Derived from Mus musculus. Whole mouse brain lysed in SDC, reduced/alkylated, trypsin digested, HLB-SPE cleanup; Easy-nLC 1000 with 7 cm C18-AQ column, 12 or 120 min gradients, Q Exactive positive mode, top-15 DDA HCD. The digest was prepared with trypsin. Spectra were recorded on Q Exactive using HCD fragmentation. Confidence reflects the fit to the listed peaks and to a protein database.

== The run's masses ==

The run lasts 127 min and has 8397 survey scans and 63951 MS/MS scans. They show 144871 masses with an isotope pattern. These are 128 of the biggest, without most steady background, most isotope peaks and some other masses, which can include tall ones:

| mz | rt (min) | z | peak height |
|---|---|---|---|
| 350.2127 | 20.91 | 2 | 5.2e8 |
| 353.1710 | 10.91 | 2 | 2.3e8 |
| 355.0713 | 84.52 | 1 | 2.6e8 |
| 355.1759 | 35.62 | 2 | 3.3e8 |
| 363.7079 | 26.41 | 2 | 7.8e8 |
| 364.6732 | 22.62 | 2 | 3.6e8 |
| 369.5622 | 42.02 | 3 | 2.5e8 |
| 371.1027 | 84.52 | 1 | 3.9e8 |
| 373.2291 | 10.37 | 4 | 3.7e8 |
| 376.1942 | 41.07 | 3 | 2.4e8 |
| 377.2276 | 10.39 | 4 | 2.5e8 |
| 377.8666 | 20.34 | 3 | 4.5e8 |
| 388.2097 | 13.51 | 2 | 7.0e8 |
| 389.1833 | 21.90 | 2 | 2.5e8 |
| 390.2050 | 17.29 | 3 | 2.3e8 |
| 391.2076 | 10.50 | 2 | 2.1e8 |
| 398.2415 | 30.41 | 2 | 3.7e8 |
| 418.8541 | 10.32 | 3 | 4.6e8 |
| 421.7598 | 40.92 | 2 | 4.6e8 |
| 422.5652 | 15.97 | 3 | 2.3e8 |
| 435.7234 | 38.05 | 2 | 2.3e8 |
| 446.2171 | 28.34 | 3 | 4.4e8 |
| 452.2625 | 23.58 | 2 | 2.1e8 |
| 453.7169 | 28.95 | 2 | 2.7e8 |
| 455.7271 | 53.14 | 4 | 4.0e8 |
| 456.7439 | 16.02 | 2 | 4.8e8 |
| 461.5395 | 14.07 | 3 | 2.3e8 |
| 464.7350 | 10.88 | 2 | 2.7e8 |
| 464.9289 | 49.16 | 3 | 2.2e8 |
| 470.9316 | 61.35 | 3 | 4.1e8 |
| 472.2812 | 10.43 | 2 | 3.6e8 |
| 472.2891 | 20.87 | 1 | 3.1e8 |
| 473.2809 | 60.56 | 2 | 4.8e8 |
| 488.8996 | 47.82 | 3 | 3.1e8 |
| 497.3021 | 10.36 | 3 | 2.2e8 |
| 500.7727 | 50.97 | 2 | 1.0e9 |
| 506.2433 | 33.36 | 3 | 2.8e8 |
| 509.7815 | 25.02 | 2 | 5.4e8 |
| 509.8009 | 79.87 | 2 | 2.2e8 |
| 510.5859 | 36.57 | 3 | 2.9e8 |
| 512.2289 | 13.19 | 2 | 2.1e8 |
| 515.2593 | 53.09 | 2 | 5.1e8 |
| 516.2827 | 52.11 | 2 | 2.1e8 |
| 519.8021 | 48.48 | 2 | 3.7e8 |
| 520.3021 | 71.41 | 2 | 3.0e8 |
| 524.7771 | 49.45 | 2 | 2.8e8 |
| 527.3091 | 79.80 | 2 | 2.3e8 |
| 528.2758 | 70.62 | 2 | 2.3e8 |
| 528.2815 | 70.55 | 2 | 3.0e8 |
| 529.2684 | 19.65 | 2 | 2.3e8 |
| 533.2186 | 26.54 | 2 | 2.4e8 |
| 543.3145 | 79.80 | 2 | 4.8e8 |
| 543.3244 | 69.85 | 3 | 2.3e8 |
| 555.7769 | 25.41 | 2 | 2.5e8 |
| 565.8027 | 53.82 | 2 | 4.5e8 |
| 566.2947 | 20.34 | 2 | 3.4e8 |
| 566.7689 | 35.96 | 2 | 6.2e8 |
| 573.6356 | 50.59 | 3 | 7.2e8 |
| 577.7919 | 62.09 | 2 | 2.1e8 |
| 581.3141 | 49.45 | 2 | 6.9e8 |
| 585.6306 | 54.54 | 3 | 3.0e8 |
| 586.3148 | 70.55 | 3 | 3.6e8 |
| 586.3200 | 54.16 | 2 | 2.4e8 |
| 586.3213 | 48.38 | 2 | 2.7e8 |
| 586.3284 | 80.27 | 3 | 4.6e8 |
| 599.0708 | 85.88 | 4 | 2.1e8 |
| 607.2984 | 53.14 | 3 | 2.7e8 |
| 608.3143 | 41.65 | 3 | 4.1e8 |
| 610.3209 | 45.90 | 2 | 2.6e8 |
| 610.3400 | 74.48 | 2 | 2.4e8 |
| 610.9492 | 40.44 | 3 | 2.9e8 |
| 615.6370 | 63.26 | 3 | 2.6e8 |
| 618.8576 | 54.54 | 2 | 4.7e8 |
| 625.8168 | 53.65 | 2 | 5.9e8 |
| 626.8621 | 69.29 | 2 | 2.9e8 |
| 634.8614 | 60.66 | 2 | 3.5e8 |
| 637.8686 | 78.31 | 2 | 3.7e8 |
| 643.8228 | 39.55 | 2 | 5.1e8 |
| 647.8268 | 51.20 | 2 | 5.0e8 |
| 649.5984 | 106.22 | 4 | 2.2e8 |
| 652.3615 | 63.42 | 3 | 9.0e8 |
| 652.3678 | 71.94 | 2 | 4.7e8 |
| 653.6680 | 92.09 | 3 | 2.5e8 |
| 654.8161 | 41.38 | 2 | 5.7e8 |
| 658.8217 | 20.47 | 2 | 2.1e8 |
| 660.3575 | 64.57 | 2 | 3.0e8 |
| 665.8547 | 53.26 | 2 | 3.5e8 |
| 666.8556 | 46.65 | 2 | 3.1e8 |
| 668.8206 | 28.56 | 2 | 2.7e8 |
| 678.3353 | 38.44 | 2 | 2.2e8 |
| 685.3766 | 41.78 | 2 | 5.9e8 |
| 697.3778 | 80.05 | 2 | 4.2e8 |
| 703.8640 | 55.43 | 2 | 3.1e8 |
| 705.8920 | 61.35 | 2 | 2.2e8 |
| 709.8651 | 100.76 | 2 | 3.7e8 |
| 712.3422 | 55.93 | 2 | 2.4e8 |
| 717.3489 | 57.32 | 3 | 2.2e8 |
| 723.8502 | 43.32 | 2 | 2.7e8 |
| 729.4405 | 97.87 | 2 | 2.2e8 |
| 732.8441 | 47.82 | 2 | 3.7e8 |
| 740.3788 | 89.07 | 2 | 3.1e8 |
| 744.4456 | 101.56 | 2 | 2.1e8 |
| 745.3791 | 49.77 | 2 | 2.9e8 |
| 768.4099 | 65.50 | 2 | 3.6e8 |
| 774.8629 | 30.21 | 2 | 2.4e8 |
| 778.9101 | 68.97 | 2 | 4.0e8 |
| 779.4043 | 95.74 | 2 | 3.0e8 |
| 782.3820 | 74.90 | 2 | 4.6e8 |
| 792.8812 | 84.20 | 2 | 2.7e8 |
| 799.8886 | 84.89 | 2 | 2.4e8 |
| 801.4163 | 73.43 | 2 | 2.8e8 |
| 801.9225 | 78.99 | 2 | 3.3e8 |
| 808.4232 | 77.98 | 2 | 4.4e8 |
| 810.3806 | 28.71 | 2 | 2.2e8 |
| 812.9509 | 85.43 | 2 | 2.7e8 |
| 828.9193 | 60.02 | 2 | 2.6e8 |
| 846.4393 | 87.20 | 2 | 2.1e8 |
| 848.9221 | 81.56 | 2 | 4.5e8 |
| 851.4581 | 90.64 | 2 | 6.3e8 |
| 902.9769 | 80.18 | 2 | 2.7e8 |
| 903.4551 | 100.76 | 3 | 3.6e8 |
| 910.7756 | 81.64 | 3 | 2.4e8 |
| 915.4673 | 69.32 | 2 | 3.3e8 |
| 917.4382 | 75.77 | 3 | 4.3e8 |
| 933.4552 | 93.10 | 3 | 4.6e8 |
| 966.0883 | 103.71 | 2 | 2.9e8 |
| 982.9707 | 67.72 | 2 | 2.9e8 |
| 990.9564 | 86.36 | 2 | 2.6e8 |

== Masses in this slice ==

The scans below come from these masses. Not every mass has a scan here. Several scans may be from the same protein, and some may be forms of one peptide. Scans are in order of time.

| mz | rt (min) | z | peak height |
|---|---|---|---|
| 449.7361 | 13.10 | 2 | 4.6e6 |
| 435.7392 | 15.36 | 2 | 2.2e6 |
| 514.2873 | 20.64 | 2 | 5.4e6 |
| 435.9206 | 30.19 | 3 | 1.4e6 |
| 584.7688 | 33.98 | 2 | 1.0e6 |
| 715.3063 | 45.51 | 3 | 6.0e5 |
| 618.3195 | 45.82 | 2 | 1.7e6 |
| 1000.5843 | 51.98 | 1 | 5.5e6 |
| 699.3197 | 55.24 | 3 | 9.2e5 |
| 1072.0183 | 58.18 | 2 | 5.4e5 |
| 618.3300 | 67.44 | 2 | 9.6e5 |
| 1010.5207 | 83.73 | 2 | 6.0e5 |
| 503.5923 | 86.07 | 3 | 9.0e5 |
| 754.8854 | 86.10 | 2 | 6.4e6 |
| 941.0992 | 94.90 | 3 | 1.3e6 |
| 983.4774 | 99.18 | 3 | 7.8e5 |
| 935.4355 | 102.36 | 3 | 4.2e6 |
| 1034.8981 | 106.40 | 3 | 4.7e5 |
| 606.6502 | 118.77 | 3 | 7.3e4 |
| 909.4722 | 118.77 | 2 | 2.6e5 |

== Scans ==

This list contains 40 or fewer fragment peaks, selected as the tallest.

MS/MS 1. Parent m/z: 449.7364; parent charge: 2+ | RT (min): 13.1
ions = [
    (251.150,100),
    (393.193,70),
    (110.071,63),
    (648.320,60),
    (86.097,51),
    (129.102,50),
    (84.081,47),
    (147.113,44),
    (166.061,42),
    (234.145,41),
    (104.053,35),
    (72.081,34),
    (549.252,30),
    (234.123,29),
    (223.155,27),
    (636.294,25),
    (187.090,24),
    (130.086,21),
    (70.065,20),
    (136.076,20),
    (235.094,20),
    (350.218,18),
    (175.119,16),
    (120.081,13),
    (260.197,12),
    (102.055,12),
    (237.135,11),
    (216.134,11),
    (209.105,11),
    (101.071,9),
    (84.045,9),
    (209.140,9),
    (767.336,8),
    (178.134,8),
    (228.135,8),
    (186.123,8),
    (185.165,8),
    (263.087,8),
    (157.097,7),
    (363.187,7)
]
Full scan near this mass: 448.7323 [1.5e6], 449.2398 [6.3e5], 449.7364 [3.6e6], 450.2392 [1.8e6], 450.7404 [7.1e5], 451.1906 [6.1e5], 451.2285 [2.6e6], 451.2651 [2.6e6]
Sequence: LHVGEESK
Reliability: near certain
Protein: Phosphatidylinositol 5-phosphate 4-kinase type-2 beta (Pip4k2b, Q80XI4)
Peak annotations: 72.081: imm V | 84.045: imm E-H2O | 84.081: imm K-NH3 | 86.097: imm L/I | 102.055: imm E | 110.071: imm H | 129.102: y1-H2O | 130.086: y1-NH3 | 147.113: y1 | 157.097: int. VG | 209.140: int. HV-CO | 216.134: y2-H2O | 223.155: a2 | 234.145: y2 | 237.135: int. HV | 251.150: b2 | 350.218: b3 | 363.187: y3 | 393.193: y7++ | 549.252: y5 | 648.320: y6

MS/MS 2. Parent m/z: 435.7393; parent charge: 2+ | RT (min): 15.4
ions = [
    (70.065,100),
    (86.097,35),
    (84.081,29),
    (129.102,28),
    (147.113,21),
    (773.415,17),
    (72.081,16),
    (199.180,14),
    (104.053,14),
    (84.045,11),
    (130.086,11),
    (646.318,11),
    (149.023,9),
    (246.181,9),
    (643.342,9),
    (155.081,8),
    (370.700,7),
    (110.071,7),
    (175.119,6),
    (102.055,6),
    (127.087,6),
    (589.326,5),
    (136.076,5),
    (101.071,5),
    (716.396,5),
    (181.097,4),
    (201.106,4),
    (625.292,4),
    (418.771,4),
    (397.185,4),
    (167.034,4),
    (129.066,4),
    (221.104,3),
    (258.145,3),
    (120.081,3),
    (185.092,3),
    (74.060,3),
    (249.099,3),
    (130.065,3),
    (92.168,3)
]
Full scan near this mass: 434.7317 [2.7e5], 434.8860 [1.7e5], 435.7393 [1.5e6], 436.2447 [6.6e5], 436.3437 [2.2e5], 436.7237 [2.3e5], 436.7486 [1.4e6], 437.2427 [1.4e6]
Sequence: PGGGQVEVK
Reliability: near certain
Protein: Microtubule-associated protein tau (Mapt, P10637)
Peak annotations: 70.065: imm P | 72.081: imm V | 84.045: imm E-H2O | 84.081: imm K-NH3 | 101.071: imm Q | 102.055: imm E | 127.087: a2 | 129.102: y1-H2O | 130.086: y1-NH3 | 147.113: y1 | 155.081: b2 | 246.181: y2 | 397.185: b5 | 625.292: b7 | 716.396: y7 | 773.415: y8

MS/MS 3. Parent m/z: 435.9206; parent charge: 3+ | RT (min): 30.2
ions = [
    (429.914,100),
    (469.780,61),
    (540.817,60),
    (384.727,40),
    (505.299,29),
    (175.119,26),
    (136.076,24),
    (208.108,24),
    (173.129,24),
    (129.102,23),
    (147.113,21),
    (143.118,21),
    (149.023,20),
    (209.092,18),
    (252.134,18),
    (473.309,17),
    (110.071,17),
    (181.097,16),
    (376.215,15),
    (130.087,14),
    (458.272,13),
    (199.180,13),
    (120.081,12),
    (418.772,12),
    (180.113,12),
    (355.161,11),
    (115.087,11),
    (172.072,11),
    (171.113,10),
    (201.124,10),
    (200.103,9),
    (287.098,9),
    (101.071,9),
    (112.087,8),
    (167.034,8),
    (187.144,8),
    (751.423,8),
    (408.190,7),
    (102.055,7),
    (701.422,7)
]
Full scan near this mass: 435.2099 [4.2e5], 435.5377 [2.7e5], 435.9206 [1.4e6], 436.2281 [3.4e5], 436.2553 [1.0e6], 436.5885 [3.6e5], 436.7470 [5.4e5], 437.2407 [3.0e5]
Sequence: QPAAGLPGRPVSR
Reliability: near certain
Protein: Microtubule-associated protein tau (Mapt, P10637)
Peak annotations: 101.071: a1 | 112.087: imm R-NH3 | 143.118: int. GL-CO | 171.113: int. GL | 175.119: y1 | 200.103: int. AAG | 208.108: b2-H2O | 209.092: b2-NH3 | 376.215: y7-NH3++ | 384.727: y7++ | 408.190: b5-NH3 | 429.914: parent-H2O+++ | 458.272: y4 | 469.780: y9++ | 505.299: y10++ | 540.817: y11++ | 751.423: y7-NH3

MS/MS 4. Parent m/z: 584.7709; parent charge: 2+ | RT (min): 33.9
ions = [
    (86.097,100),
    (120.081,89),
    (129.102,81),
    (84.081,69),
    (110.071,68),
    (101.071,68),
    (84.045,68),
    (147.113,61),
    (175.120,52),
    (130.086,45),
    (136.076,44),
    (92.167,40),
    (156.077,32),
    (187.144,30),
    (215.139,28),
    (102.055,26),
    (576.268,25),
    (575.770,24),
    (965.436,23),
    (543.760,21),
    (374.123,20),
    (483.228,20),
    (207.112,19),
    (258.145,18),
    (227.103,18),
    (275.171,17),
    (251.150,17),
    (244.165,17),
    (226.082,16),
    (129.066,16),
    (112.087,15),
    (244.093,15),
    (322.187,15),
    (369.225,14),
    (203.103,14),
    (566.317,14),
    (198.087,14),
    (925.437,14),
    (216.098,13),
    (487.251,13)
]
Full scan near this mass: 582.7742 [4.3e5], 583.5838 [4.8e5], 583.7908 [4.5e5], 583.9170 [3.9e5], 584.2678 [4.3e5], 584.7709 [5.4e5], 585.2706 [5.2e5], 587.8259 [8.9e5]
Sequence: QDFNLM(ox)EQK
Reliability: very likely
Protein: Beta-adducin (Add2, Q9QYB8)
Peak annotations: 84.045: imm E-H2O | 84.081: imm K-NH3 | 86.097: imm L/I | 101.071: a1 | 102.055: imm E | 120.081: imm F | 129.102: y1-H2O | 130.086: y1-NH3 | 147.113: y1 | 216.098: a2 | 226.082: b2-H2O | 244.093: b2 | 258.145: y2-NH3 | 275.171: y2 | 487.251: y4-CH4SO | 575.770: parent-H2O++ | 576.268: parent-H2O++ isotope | 925.437: y7

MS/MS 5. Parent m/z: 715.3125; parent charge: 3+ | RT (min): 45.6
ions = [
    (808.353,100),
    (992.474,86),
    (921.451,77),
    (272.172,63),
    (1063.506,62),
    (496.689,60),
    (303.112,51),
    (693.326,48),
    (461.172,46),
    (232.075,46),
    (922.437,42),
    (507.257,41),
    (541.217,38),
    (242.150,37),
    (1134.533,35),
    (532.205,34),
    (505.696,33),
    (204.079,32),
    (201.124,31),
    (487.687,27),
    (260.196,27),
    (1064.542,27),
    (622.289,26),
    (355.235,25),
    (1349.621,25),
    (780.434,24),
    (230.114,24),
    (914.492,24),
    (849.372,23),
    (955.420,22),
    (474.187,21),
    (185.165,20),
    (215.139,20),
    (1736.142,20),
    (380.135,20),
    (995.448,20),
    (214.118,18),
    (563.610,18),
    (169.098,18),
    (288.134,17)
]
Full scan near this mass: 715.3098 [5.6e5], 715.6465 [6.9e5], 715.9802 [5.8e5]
Sequence: C(cam)AASGSSSSGSAAAALDADC(cam)SLK
Reliability: near certain
Protein: Lysophosphatidylserine lipase ABHD12 (Abhd12, Q99LR1)
Peak annotations: 201.124: int. SL | 204.079: a2 | 214.118: int. AAA | 230.114: int. AAS | 232.075: b2 | 260.196: y2 | 303.112: b3 | 507.257: y4 | 622.289: y5 | 693.326: y6 | 808.353: y7 | 849.372: y18++ | 921.451: y8 | 992.474: y9 | 1063.506: y10 | 1134.533: y11 | 1349.621: y14

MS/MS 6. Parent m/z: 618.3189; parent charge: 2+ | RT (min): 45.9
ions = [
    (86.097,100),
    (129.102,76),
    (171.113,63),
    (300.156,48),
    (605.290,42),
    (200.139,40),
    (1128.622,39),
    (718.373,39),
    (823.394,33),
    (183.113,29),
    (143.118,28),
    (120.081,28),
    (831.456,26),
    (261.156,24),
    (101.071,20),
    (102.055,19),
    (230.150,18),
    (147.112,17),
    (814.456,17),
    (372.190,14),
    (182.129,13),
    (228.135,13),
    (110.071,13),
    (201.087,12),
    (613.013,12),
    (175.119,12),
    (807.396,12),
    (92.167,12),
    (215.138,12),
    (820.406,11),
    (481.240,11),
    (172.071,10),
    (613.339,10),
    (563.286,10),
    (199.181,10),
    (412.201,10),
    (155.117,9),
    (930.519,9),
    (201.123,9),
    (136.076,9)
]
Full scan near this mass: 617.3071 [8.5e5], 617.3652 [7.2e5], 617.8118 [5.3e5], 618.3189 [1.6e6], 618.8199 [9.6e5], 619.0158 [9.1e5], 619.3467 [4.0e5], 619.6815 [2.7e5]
Sequence: KLEM(ox)LSQENK
Reliability: very likely
Protein: Uncharacterized protein (E330034G19Rik, Q3UWX6)
Peak annotations: 86.097: imm L/I | 101.071: imm Q | 102.055: imm E | 129.102: y1-H2O | 147.112: y1 | 261.156: y2 | 372.190: y3-H2O | 605.290: y5 | 613.339: b5-H2O | 718.373: b6

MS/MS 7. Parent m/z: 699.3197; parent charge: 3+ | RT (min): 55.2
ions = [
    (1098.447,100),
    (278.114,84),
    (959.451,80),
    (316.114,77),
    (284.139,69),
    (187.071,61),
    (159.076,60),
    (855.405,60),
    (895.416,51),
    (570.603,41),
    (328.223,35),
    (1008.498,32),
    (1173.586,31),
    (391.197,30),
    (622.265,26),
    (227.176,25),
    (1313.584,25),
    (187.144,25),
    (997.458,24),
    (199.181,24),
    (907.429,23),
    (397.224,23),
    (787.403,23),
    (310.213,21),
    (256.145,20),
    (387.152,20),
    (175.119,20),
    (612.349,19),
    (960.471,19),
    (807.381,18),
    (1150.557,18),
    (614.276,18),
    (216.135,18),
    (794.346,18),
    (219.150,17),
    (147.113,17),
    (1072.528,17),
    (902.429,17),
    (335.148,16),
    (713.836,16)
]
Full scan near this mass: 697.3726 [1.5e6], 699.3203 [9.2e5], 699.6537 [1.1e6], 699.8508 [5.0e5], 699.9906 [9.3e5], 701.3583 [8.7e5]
Sequence: DAEAPWLSKPTYDSAEC(cam)R
Reliability: near certain
Protein: Elongation factor 1-delta (Eef1d, A0A0R4J1E2)
Peak annotations: 159.076: a2 | 175.119: y1 | 187.071: b2 | 316.114: b3 | 335.148: y2 | 387.152: b4 | 397.224: int. PWL | 612.349: int. PWLSK | 622.265: y5 | 713.836: y12++ | 855.405: y14++ | 1098.447: y9 | 1313.584: y11

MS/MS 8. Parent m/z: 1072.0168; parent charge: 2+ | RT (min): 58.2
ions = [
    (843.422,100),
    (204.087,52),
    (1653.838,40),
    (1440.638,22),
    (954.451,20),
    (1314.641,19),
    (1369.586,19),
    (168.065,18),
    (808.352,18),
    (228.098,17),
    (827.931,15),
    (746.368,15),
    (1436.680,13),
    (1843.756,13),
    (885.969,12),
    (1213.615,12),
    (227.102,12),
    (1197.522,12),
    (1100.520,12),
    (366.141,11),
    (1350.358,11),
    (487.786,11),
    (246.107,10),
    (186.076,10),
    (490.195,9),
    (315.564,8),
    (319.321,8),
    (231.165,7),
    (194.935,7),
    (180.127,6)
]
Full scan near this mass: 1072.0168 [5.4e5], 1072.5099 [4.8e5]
Sequence: MAGETPELTLEQPPQDASTK
Reliability: very likely
Protein: Apoptosis regulator BAX (Bax, Q07813)
Peak annotations: 227.102: int. PE | 490.195: b5 | 746.368: y7 | 843.422: y8 | 954.451: y9-NH3 | 1100.520: y10 | 1213.615: y11 | 1314.641: y12 | 1653.838: y15

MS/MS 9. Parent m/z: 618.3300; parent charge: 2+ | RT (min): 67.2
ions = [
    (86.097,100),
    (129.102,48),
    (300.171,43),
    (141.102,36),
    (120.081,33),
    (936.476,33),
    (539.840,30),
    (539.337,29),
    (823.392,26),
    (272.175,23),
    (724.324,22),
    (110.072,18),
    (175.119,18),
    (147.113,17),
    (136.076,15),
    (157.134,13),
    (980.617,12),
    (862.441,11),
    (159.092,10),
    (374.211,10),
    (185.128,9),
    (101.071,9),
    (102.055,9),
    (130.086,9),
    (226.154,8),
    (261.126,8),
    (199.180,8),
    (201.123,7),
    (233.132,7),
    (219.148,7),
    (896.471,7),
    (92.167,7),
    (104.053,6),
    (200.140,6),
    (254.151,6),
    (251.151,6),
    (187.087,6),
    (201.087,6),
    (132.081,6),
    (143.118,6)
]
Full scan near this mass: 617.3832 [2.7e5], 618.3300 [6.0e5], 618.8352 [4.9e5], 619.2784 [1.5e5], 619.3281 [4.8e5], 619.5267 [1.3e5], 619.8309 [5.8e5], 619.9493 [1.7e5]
Sequence: IWIVGEYAER
Reliability: likely
Protein: AP-2 complex subunit beta (Ap2b1, Q9DBG3) (or a close relative), if the peptide is right
Peak annotations: 86.097: imm L/I | 102.055: imm E | 136.076: imm Y | 159.092: imm W | 175.119: y1 | 201.087: int. AE | 272.175: a2 | 300.171: b2 | 724.324: y6 | 823.392: y7 | 936.476: y8

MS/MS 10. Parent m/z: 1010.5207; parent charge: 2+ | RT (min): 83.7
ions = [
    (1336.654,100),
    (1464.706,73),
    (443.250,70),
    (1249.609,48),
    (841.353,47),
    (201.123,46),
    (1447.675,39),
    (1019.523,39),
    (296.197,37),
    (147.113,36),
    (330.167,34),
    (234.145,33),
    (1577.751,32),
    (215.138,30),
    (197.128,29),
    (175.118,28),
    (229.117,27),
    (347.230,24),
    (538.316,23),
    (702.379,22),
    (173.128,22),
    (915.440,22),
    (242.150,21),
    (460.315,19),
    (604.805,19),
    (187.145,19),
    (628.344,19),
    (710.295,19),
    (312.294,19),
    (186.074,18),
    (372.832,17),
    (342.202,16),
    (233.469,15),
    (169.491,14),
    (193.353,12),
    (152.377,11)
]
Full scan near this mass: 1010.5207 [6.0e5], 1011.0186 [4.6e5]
Sequence: ITVELQSTEEETAELLSK
Reliability: near certain
Protein: Inositol polyphosphate 1-phosphatase (Inpp1, P49442)
Peak annotations: 147.113: y1 | 173.128: int. TV-CO | 187.145: a2 | 197.128: b2-H2O | 201.123: int. TV | 215.138: b2 | 229.117: int. VE | 234.145: y2 | 242.150: int. LQ | 296.197: b3-H2O | 330.167: int. TVE | 342.202: int. VEL | 347.230: y3 | 443.250: b4 | 460.315: y4 | 538.316: b5-H2O | 1019.523: y9 | 1249.609: y11 | 1336.654: y12 | 1447.675: y13-NH3 | 1464.706: y13

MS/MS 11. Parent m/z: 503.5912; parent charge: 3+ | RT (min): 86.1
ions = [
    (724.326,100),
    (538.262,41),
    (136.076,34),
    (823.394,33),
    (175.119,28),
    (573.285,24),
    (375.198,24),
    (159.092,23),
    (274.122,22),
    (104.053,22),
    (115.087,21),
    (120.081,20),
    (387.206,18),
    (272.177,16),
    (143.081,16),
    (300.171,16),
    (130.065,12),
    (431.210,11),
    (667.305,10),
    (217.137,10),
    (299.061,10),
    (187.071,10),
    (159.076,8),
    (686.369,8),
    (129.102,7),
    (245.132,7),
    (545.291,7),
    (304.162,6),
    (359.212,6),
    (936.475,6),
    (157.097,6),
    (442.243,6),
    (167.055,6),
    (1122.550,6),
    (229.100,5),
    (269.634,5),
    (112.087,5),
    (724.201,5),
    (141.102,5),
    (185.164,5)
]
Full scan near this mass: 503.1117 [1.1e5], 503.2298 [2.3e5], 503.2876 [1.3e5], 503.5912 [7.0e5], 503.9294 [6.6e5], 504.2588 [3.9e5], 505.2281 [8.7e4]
Sequence: AAMIWIVGEYAER
Reliability: near certain
Protein: AP-2 complex subunit beta (Ap2b1, Q9DBG3) (or a close relative)
Peak annotations: 104.053: imm M | 112.087: imm R-NH3 | 115.087: a2 | 129.102: int. VG-CO | 136.076: imm Y | 143.081: b2 | 157.097: int. VG | 159.076: int. GE-CO | 159.092: imm W | 175.119: y1 | 187.071: int. GE | 217.137: int. MI-CO | 245.132: int. MI | 269.634: y4++ | 272.177: int. IW-CO | 274.122: b3 | 300.171: int. IW | 304.162: y2 | 359.212: a4 | 375.198: y3 | 387.206: b4 | 431.210: int. MIW | 538.262: y4 | 545.291: a5 | 573.285: b5 | 667.305: y5 | 686.369: b6 | 724.326: y6 | 823.394: y7 | 936.475: y8 | 1122.550: y9

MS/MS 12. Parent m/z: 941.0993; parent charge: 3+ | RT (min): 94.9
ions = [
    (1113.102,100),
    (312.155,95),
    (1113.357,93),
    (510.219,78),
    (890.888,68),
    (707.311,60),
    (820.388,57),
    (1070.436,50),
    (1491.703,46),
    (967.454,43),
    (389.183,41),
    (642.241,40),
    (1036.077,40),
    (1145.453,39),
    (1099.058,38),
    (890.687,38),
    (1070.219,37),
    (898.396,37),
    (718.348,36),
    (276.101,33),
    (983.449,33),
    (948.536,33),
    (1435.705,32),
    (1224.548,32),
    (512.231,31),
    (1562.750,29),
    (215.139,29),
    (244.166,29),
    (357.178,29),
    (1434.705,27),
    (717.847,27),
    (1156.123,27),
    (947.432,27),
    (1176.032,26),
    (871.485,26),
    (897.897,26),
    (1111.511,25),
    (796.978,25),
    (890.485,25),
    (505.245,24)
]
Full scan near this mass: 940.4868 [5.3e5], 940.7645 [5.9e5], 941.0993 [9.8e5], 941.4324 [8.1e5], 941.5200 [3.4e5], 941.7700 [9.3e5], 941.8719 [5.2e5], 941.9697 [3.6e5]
Sequence: AIHM(ox)ALDC(cam)C(cam)GIAGPLEQFISDTC(cam)PK isolated at M+1
Reliability: very likely
Protein: CD9 antigen (Cd9, P40240)
Peak annotations: 244.166: y2 | 505.245: y4 | 707.311: y6 | 717.847: y12++ | 718.348: y12++ isotope | 820.388: y7 | 967.454: y8 | 1070.436: b9-H2O | 1145.453: b10 | 1224.548: y10 | 1434.705: y12 | 1435.705: y12 isotope | 1491.703: y13 | 1562.750: y14

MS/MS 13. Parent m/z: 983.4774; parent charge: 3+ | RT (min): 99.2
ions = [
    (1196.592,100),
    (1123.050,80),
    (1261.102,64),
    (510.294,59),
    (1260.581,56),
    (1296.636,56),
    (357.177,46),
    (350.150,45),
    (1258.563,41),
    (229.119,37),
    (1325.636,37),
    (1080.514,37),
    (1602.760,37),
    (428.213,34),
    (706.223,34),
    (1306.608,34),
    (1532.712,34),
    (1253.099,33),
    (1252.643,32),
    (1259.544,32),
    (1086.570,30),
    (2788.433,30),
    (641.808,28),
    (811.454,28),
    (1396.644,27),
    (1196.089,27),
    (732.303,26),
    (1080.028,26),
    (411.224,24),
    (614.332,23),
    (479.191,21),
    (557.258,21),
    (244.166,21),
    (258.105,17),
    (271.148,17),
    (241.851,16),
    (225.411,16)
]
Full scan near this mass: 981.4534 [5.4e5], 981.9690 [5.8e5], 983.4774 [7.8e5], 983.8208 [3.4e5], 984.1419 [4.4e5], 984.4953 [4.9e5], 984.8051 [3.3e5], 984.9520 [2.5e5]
Sequence: VEQAEFSDLNLVAHAN(deam)GGFSVDMEVLR
Reliability: long shot
Competing matches: VEQAEFSDLN(deam)LVAHANGGFSVDMEVLR (long shot)
Protein: Synapsin-1 (Syn1, O88935), if the peptide is right
Peak annotations for the first candidate: 229.119: b2 | 357.177: b3 | 428.213: b4 | 557.258: b5 | 1123.050: y21++ | 1196.592: y22++ | 1261.102: y23++ | 1296.636: y24++ | 1306.608: y12-H2O | 1532.712: y14

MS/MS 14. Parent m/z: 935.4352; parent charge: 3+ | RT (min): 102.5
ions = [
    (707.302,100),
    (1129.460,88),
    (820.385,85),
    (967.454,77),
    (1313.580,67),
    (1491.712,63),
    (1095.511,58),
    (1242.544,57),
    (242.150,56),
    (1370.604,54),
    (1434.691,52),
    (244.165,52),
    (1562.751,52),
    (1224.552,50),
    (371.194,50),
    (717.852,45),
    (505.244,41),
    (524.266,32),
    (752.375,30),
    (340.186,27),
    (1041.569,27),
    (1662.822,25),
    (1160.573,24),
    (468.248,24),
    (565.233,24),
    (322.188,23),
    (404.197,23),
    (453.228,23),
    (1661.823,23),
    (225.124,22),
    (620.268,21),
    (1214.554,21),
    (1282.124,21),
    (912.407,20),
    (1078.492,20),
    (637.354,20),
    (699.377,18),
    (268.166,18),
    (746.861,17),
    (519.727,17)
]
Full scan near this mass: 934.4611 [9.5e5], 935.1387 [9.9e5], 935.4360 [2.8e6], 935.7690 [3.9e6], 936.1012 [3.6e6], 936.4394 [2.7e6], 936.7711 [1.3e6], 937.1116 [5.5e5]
Sequence: AIHMALDC(cam)C(cam)GIAGPLEQFISDTC(cam)PK
Reliability: near certain
Protein: CD9 antigen (Cd9, P40240)
Peak annotations: 242.150: int. GIA | 244.165: y2 | 268.166: int. GPL | 322.188: b3 | 340.186: int. PLE | 371.194: int. LEQ | 404.197: y3 | 453.228: b4 | 468.248: int. PLEQ | 505.244: y4 | 524.266: b5 | 565.233: b10++ | 620.268: y5 | 637.354: b6 | 707.302: y6 | 717.852: y12++ | 752.375: b7 | 820.385: y7 | 912.407: b8 | 967.454: y8 | 1078.492: y9-NH3 | 1095.511: y9 | 1129.460: b10 | 1214.554: a11 | 1224.552: y10 | 1242.544: b11 | 1313.580: b12 | 1370.604: b13 | 1434.691: y12 | 1491.712: y13 | 1562.751: y14

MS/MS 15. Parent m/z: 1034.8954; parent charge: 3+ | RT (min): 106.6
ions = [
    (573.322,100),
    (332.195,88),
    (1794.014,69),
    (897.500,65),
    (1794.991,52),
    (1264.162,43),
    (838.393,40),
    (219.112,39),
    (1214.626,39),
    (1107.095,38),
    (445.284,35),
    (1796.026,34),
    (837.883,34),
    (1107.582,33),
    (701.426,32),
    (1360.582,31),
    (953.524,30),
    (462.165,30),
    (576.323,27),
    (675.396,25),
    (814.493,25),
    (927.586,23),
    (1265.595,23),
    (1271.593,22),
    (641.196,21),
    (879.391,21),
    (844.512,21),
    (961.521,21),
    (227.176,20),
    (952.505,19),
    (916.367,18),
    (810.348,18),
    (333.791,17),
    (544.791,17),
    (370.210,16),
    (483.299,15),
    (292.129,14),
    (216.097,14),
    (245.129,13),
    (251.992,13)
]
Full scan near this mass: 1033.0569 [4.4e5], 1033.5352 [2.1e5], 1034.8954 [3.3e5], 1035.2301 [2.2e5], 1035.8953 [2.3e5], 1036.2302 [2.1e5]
Sequence: AFLLMVSQYQQPQENEVAVLLKPISEK
Reliability: very likely
Protein: Adenylyl cyclase-associated protein 2 (Cap2, Q9CYT6)
Peak annotations: 216.097: int. SQ | 219.112: b2 | 227.176: int. LL | 245.129: int. LM | 292.129: int. QY | 332.195: b3 | 445.284: b4 | 573.322: y5 | 576.323: b5 | 675.396: b6 | 701.426: y6 | 814.493: y7 | 897.500: y16++ | 927.586: y8 | 961.521: y17++ | 1107.095: y19++ | 1214.626: y21++ | 1264.162: y22++ | 1794.014: y16

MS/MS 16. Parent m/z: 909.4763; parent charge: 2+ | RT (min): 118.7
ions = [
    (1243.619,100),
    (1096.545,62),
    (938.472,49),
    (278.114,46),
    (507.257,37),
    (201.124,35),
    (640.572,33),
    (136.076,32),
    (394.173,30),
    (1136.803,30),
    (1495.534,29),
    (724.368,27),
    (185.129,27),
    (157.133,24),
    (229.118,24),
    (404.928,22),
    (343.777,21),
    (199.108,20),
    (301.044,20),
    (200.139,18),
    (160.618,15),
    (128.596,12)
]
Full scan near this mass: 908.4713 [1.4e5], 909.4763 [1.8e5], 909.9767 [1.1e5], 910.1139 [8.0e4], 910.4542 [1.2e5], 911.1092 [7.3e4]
Sequence: ALYNIFSAFGNILSC(cam)K
Reliability: very likely
Protein: Poly(A) binding protein, cytoplasmic 1-like 2A (Pabpc1l2a, A0ABA7IW68)
Peak annotations: 136.076: imm Y | 157.133: a2 | 185.129: b2 | 201.124: int. LS | 278.114: int. YN | 394.173: y3 | 507.257: y4 | 938.472: y8 | 1096.545: y10 | 1243.619: y11

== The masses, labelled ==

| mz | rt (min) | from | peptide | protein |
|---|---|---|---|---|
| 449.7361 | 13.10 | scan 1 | LHVGEESK | Pip4k2b |
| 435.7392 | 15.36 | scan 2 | PGGGQVEVK | Mapt |
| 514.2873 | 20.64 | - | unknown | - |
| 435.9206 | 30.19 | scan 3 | QPAAGLPGRPVSR | Mapt |
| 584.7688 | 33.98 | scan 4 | QDFNLM(ox)EQK | Add2 |
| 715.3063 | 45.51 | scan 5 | C(cam)AASGSSSSGSAAAALDADC(cam)SLK | Abhd12 |
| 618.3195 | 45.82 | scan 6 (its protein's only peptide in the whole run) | KLEM(ox)LSQENK | Uncharacterized protein (Q3UWX6) (rests on one peptide) |
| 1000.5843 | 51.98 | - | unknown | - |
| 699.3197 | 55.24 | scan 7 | DAEAPWLSKPTYDSAEC(cam)R | Eef1d |
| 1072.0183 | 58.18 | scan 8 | MAGETPELTLEQPPQDASTK | Bax |
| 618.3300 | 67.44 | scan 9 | IWIVGEYAER (uncertain) | Ap2b1 (or a close relative), if the peptide is right |
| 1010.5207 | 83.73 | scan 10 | ITVELQSTEEETAELLSK | Inpp1 |
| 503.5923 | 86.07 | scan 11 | AAMIWIVGEYAER | Ap2b1 (or a close relative) |
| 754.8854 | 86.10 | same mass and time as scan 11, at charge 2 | AAMIWIVGEYAER | Ap2b1 (or a close relative) |
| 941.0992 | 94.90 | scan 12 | AIHM(ox)ALDC(cam)C(cam)GIAGPLEQFISDTC(cam)PK isolated at M+1 | Cd9 |
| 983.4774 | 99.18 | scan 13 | VEQAEFSDLNLVAHAN(deam)GGFSVDMEVLR (only a guess) | Syn1, if the peptide is right |
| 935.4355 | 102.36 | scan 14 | AIHMALDC(cam)C(cam)GIAGPLEQFISDTC(cam)PK | Cd9 |
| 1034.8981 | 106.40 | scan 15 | AFLLMVSQYQQPQENEVAVLLKPISEK | Cap2 |
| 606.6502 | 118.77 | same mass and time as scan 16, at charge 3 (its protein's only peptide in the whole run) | ALYNIFSAFGNILSC(cam)K | Pabpc1l2a (rests on one peptide) |
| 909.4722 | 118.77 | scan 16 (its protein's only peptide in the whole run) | ALYNIFSAFGNILSC(cam)K | Pabpc1l2a (rests on one peptide) |

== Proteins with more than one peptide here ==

- Scans 2 and 3: 2 peptides of Microtubule-associated protein tau (Mapt, P10637). These scans cover residues 333-345 and 624-632 of its 733 residues.